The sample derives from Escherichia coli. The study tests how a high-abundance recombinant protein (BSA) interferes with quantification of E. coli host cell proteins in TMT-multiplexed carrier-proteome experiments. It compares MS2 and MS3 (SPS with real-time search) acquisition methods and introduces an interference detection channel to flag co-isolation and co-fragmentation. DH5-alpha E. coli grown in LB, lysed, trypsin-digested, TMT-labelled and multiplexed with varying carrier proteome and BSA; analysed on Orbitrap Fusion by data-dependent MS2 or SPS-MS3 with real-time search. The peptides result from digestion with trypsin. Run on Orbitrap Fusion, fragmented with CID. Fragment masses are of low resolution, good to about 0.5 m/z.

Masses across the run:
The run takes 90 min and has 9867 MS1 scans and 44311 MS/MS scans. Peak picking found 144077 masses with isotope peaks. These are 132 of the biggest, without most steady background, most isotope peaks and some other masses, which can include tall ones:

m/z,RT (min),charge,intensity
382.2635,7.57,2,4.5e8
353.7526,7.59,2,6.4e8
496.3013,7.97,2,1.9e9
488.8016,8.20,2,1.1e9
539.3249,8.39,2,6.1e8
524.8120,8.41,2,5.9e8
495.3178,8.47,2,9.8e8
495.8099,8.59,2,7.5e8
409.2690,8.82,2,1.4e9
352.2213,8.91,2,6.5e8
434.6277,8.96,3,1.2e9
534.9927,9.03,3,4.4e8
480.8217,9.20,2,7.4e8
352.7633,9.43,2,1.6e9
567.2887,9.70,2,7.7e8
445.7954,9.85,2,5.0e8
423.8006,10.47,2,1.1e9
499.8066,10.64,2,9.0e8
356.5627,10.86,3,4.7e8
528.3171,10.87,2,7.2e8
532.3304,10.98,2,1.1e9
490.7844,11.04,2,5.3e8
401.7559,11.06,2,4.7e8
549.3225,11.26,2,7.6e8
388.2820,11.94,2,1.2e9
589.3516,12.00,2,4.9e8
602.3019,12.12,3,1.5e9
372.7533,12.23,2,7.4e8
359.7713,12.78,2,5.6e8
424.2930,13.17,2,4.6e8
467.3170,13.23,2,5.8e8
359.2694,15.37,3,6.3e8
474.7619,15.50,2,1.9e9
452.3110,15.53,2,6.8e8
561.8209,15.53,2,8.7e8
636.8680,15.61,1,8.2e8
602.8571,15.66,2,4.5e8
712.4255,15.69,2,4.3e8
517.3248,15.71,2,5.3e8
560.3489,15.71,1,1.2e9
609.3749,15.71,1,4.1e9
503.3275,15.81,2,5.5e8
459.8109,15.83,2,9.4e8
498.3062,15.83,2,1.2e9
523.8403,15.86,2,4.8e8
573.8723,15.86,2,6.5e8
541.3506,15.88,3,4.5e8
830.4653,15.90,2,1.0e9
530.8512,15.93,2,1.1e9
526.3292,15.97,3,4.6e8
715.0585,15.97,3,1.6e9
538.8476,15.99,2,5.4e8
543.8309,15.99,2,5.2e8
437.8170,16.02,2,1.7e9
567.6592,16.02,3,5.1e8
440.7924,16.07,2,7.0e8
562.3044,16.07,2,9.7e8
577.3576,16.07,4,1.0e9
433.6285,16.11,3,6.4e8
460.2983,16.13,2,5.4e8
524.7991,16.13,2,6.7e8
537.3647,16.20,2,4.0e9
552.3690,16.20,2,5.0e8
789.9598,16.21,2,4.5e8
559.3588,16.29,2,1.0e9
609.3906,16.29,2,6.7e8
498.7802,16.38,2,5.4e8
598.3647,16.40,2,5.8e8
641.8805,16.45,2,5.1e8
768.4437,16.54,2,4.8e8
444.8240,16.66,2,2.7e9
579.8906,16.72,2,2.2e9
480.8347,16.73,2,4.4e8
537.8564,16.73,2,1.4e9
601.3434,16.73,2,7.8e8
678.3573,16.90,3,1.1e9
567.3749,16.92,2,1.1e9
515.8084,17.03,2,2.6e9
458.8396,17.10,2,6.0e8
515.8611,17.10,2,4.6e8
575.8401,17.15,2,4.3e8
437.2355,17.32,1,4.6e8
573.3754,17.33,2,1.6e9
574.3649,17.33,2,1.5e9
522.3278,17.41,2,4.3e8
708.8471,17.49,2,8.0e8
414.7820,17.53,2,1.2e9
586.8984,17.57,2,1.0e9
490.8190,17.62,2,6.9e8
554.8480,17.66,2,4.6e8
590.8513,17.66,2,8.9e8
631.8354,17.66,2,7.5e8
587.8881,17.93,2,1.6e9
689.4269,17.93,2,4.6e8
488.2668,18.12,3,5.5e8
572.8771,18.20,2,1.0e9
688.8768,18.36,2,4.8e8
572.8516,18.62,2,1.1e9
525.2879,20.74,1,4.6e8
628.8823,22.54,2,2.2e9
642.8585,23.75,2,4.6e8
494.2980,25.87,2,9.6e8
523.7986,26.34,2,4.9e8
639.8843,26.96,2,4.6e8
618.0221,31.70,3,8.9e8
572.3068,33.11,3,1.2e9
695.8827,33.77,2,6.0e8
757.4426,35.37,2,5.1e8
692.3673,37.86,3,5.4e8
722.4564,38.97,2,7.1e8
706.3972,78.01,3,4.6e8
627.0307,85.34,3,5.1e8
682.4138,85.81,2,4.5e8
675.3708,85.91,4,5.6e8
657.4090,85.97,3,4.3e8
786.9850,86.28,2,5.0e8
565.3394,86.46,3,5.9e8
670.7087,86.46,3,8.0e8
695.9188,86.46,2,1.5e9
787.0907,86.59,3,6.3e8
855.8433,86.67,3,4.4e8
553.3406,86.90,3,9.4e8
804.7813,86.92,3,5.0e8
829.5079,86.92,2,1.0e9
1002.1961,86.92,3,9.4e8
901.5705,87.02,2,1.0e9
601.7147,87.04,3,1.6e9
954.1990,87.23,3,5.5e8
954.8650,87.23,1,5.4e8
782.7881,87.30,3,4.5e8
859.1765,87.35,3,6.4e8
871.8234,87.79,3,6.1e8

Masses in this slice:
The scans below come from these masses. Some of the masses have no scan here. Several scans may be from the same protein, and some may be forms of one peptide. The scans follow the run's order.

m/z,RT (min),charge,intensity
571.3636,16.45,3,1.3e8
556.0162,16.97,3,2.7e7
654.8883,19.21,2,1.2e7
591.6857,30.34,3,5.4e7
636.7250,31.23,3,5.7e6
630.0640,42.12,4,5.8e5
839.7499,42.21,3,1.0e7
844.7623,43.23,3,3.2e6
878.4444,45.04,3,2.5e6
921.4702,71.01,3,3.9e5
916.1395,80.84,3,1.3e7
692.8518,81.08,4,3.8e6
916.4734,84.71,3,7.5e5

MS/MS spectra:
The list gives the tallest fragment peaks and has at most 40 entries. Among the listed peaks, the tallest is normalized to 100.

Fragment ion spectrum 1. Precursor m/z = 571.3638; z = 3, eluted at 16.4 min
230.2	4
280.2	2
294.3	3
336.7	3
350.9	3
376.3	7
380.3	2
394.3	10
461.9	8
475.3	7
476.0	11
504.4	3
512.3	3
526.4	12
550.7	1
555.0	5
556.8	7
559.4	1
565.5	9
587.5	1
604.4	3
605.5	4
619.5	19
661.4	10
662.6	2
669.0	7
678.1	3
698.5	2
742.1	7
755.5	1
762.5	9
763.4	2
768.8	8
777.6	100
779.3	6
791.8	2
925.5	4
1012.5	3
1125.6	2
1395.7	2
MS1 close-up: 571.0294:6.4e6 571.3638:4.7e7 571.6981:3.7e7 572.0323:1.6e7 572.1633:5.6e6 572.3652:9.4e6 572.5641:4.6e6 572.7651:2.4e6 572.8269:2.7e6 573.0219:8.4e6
Peptide: [TMT6plex]-K[TMT6plex]LSYTGEVK[TMT6plex] (confidence 0.99)
Source protein: Transaldolase B (talB, P0A871)
Marked peaks: b7++ 619.5; b5++ 526.4; b4++ 476.0; y4 661.4; b3++ 394.3; y5 762.5; p-H2O+++ 565.5; y2 475.3; b8++ 669.0; y1 376.3; y6 925.5; b2++ 350.9; b1++ 294.3; y7 1012.5; y3 604.4; y4 isotope 662.6; y5 isotope 763.4; y8 1125.6; b1 587.5; a1 559.4

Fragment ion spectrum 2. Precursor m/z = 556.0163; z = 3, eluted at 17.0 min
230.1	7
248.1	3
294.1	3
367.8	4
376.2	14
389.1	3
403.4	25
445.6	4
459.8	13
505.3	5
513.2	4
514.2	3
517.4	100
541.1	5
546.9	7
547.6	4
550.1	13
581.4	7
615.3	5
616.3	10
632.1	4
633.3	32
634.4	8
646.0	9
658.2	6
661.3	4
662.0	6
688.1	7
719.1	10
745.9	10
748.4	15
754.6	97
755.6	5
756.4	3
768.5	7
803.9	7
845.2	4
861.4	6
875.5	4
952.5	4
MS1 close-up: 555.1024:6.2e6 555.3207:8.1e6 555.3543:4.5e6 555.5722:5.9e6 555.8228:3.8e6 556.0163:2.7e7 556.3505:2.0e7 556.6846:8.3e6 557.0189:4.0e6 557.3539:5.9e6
Peptide: [TMT6plex]-K[TMT6plex]FAIDQEK[TMT6plex] (confidence 0.99)
Source protein: Transaldolase B (talB, P0A871)
Marked peaks: b5++ 517.4; y3 633.3; b3++ 403.4; y4 748.4; y1 376.2; b4++ 459.8; p-H2O+++ 550.1; y3-NH3 616.3; b7++ 646.0; y3 isotope 634.4; b6++ 581.4; y5 861.4; y2 505.3; y3-H2O 615.3; b2++ 367.8; b1++ 294.1

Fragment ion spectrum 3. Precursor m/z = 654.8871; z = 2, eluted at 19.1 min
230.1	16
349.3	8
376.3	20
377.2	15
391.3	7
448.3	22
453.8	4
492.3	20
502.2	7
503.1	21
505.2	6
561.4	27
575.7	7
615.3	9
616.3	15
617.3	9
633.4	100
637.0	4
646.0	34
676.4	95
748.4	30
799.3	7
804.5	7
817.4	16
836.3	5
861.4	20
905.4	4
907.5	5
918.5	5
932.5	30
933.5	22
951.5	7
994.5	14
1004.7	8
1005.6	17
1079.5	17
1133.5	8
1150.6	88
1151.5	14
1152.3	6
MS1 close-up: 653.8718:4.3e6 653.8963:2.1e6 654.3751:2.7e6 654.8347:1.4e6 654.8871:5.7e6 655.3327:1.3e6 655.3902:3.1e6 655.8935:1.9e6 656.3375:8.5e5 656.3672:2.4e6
Relative to scan 2, this peptide measures about 357.27 Da lighter. The peaks in common include scan 2's y1, y2, y3, y4 and y5.
Peptide: [TMT6plex]-FAIDQEK[TMT6plex] (confidence 0.99)
Source protein: Transaldolase B (talB, P0A871)
Marked peaks: y3 633.4; b4 676.4; p-H2O++ 646.0; y6 932.5; y4 748.4; b3 561.4; b2 448.3; b6 933.5; y1 376.3; y5 861.4; y3-NH3 616.3; y3-H2O 615.3; a1 349.3; b5 804.5; y2 505.2

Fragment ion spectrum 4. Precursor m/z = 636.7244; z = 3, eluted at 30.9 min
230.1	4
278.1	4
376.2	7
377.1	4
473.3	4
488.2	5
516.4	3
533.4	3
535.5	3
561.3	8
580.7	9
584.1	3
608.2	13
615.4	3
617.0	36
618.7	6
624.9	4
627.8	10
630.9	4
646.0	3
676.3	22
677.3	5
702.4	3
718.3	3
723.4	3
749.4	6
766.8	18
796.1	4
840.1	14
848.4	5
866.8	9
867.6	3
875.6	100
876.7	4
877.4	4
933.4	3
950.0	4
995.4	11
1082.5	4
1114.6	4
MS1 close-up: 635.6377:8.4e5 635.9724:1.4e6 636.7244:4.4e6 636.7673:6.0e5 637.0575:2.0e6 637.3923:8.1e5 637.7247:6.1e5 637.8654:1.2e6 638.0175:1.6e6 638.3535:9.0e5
Relative to scan 3, the neutral mass is about 599.39 Da heavier. The peaks in common include scan 3's b3, b4, b6 and y1.
Peptide: [TMT6plex]-FAIDQEK[TMT6plex]LEK[TMT6plex] (confidence 0.99)
Source protein: Transaldolase B (talB, P0A871)
Marked peaks: y6++ 617.0; b4 676.3; b9++ or y9++ 766.8; y6-H2O++ or y6-NH3++ 608.2; b3 561.3; y1 376.2; b4 isotope 677.3; p-H2O+++ 630.9; b8++ 702.4; b6 933.4; b7++ 646.0; a3 533.4

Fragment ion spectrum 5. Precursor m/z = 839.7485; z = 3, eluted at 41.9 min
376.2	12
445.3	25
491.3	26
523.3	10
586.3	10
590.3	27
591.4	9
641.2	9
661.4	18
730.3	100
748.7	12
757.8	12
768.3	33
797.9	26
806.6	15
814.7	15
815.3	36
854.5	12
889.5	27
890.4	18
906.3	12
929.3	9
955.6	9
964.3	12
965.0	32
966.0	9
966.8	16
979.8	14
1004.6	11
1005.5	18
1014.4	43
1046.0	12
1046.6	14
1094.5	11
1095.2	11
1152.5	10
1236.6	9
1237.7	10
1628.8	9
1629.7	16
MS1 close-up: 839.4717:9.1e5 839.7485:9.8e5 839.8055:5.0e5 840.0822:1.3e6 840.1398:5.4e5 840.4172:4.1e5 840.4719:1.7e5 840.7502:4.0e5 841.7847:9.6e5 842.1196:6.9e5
Peptide: ITESEFLWQHNQDPMAVDK[TMT6plex] (confidence 0.99)
Source protein: Transaldolase B (talB, P0A871)
Marked peaks: b17++ 1014.4; b13++ 815.3; y17+++ 768.3; y6 889.5; y3 590.3; y2 491.3; y6++ 445.3; y6 isotope 890.4; y4 661.4; y14++ 979.8; b12++ 757.8; b14-H2O++ 854.5; b16++ 964.3; y1 376.2; y13++ 906.3; y7 1004.6; y17++ 1152.5; b13 1628.8; y3 isotope 591.4; b15++ 929.3; b16-H2O++ 955.6

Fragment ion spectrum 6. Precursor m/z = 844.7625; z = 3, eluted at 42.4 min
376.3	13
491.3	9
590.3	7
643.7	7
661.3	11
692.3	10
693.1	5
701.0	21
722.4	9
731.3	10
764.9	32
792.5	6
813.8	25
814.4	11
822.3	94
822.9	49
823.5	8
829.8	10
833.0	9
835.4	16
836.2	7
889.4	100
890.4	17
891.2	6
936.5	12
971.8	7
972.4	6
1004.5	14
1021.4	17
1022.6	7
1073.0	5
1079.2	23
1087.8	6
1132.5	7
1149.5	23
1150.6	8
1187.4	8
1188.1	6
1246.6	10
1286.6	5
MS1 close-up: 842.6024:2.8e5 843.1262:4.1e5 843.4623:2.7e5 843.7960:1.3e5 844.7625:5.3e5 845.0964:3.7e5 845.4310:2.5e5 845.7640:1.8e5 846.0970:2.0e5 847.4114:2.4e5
Compared with scan 5, the neutral mass is about 15.04 Da heavier. The peaks in common include scan 5's y1, y2, y3, y4, y6 and y7. Moved by the same mass, divided by the ion's charge: scan 5's b12++ to 764.9 (b10++ here), b13++ to 822.3 (b11++ here), b15++ to 936.5 (b13++ here), b16++ to 971.8 (b14++ here).
Peptide: [TMT6plex]-ESEFLWQHNQDPMAVDK[TMT6plex] (confidence 0.99)
Source protein: Transaldolase B (talB, P0A871)
Marked peaks: y6 889.4; b11++ 822.3; b10++ 764.9; b11-NH3++ or b11-H2O++ 813.8; b7 1149.5; b16++ or y16-NH3++ 1079.2; b9++ 701.0; y6 isotope 890.4; b6 or b15++ 1021.4; b5 835.4; y7 1004.5; y1 376.3; b13++ 936.5; y4 661.3; y9 1246.6; y2 491.3; b4 722.4; b7 isotope 1150.6; y3 590.3; b14++ 971.8; b5 isotope 836.2; b8++ 643.7; y5 792.5; y16++ 1087.8; b8 1286.6

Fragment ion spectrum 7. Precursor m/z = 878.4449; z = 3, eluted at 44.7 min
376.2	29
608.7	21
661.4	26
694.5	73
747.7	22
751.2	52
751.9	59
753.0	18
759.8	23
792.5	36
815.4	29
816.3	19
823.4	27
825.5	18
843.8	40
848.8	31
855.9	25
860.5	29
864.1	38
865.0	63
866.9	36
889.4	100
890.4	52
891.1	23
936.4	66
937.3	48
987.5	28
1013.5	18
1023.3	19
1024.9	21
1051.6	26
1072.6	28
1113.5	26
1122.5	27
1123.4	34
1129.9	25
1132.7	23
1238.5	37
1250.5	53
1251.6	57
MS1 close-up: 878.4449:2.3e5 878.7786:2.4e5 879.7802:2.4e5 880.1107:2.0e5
Against scan 6, this peptide measures about 101.05 Da heavier. The peaks in common include scan 6's y1, y4, y5 and y6. Moved by the same mass, divided by the ion's charge: scan 6's b4 to 823.4 (b5 here), b5 to 936.4 (b6 here), b7 to 1250.5 (b8 here), b8++ to 694.5 (b9++ here), b9++ to 751.2 (b10++ here).
Peptide: [TMT6plex]-TESEFLWQHNQDPMAVDK[TMT6plex] (confidence 0.99)
Source protein: Transaldolase B (talB, P0A871)
Marked peaks: y6 889.4; b9++ 694.5; b6 936.4; b8 1250.5; y6 isotope 890.4; b10++ 751.2; b6 isotope 937.3; y5 792.5; b11++ 815.4; y1 376.2; b7 1122.5; b5 823.4; y4 661.4; b17++ 1129.9; y8 1132.7; b15-H2O++ 1013.5

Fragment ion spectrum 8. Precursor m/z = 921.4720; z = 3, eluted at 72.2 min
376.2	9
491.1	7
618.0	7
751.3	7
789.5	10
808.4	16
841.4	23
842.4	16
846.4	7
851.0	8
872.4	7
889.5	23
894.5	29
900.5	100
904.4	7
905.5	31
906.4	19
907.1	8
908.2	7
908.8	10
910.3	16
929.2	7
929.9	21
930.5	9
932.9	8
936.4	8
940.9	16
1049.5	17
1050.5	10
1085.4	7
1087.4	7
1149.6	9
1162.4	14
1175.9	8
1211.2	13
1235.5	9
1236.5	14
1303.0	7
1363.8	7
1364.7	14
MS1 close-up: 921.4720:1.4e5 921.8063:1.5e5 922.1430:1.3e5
Peptide: [TMT6plex]-ITESEFLWQHNQDPM[Oxidation]AVDK[TMT6plex] (confidence 0.99)
Source protein: Transaldolase B (talB, P0A871)
Marked peaks: y6 905.5; b13++ 929.9; y6 isotope 906.4; b7 1049.5; y5 808.4; b7 isotope 1050.5; b5 789.5; y1 376.2; b8 1235.5; b6 936.4; b9 1363.8; b12++ 872.4; b10++ 751.3

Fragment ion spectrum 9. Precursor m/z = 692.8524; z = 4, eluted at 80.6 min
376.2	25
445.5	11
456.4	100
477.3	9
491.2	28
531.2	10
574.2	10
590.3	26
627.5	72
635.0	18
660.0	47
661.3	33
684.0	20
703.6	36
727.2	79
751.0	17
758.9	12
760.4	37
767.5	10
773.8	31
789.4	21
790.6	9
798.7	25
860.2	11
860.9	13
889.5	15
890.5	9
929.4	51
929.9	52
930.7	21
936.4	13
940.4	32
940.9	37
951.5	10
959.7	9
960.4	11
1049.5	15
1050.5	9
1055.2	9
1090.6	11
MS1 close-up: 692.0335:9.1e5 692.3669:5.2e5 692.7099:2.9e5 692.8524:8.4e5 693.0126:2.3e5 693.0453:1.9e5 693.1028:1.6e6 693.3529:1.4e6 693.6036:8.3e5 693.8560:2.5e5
Compared with scan 5, the neutral mass is about 251.16 Da heavier. Shared peaks include that scan's y1, y2, y3, y4, y6 and y6++. Shifted by that mass, divided by the ion's charge: scan 5's b13++ to 940.9.
Peptide: [TMT6plex]-ITESEFLWQHNQDPMAVDK[TMT6plex] with a sodium ion in place of a proton (+21.982 Da) (unlocalised) (confidence 0.90)
Source protein: Transaldolase B (talB, P0A871)
Marked peaks: b13++ 940.9; y10++ or y15+++ 703.6; y4 661.3; y2 491.2; y3 590.3; y1 376.2; b5 789.4; y9++ 635.0; b10++ 751.0; b7 1049.5; y6 889.5; b6 936.4; y12++ 860.9; y6++ 445.5; y11++ 767.5; y12+++ 574.2; b5 isotope 790.6; b7 isotope 1050.5; y6 isotope 890.5; y15++ 1055.2

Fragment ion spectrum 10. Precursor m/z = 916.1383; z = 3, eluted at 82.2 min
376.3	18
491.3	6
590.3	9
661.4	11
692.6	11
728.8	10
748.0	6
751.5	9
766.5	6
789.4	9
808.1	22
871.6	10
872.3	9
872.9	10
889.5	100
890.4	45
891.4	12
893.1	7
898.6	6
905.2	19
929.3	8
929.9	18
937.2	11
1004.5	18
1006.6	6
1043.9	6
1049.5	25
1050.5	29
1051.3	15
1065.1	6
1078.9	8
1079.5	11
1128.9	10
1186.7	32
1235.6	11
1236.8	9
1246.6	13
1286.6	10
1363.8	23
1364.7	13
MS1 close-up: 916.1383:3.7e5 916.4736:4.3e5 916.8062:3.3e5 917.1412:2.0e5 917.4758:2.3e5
Relative to scan 5, the neutral mass is about 229.17 Da heavier. Recurring here: scan 5's y1, y2, y3, y4, y6 and y7. Moved by the same mass, divided by the ion's charge: that scan's b13++ to 929.9, b17++ to 1128.9.
Peptide: [TMT6plex]-ITESEFLWQHNQDPMAVDK[TMT6plex] (confidence 0.99)
Source protein: Transaldolase B (talB, P0A871)
Marked peaks: y6 889.5; y6 isotope 890.4; b7 1049.5; b9 1363.8; b11++ 808.1; b13++ 929.9; y1 376.3; y7 1004.5; b9 isotope 1364.7; y9 1246.6; b8 1235.6; y4 661.4; b16++ 1079.5; y10++ 692.6; b17++ 1128.9; b5 789.4; y3 590.3; b12++ or y6-NH3 872.3; y2 491.3

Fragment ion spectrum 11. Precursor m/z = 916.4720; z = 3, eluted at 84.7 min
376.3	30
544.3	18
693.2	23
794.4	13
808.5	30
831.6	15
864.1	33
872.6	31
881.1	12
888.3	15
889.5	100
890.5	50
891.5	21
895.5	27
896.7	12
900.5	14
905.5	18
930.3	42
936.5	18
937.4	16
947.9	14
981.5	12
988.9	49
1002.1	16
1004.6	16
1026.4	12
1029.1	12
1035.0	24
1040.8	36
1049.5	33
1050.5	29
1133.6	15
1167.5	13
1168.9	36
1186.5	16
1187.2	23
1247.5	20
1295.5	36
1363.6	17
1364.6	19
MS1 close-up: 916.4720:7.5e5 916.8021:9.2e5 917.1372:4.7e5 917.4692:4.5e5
Compared with scan 10, this peptide measures about 1.00 Da heavier. Shared peaks include that scan's b7, b9, b11++, b13++, y1, y6 and y7.
Peptide: [TMT6plex]-ITESEFLWQHN[Deamidated]QDPMAVDK[TMT6plex] (confidence 0.50) or [TMT6plex]-ITESEFLWQHNQ[Deamidated]DPMAVDK[TMT6plex] (confidence 0.35)
Same sequence; the site is what is uncertain.
Source protein: Transaldolase B (talB, P0A871)
Marked peaks (first sequence): y6 889.5; y6 isotope 890.5; b13++ 930.3; b7 1049.5; b12++ 872.6; y1 376.3; b11++ 808.5; b15-H2O++ 1035.0; y10++ 693.2; y9 1247.5; b6 936.5; b9 1363.6; y7 1004.6; b18++ 1186.5

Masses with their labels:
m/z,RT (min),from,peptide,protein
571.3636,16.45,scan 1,[TMT6plex]-K[TMT6plex]LSYTGEVK[TMT6plex],talB
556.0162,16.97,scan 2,[TMT6plex]-K[TMT6plex]FAIDQEK[TMT6plex],talB
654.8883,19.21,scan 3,[TMT6plex]-FAIDQEK[TMT6plex],talB
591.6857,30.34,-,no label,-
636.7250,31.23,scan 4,[TMT6plex]-FAIDQEK[TMT6plex]LEK[TMT6plex],talB
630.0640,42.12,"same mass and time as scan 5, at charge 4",ITESEFLWQHNQDPMAVDK[TMT6plex],talB
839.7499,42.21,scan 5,ITESEFLWQHNQDPMAVDK[TMT6plex],talB
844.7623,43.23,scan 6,[TMT6plex]-ESEFLWQHNQDPMAVDK[TMT6plex],talB
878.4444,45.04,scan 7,[TMT6plex]-TESEFLWQHNQDPMAVDK[TMT6plex],talB
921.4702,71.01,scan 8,[TMT6plex]-ITESEFLWQHNQDPM[Oxidation]AVDK[TMT6plex],talB
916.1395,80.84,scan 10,[TMT6plex]-ITESEFLWQHNQDPMAVDK[TMT6plex],talB
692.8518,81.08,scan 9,"[TMT6plex]-ITESEFLWQHNQDPMAVDK[TMT6plex] and a sodium ion in place of a proton (+21.982 Da), position not fixed by the fragments",talB
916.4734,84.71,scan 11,[TMT6plex]-ITESEFLWQHN[Deamidated]QDPMAVDK[TMT6plex] (site uncertain),talB

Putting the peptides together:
- Scans 1, 2, 3, 4, 5, 6, 7, 8, 9, 10 and 11: 7 peptides of Transaldolase B (talB, P0A871). These scans cover residues 262-270, 276-294 and 301-311 of its 317 residues.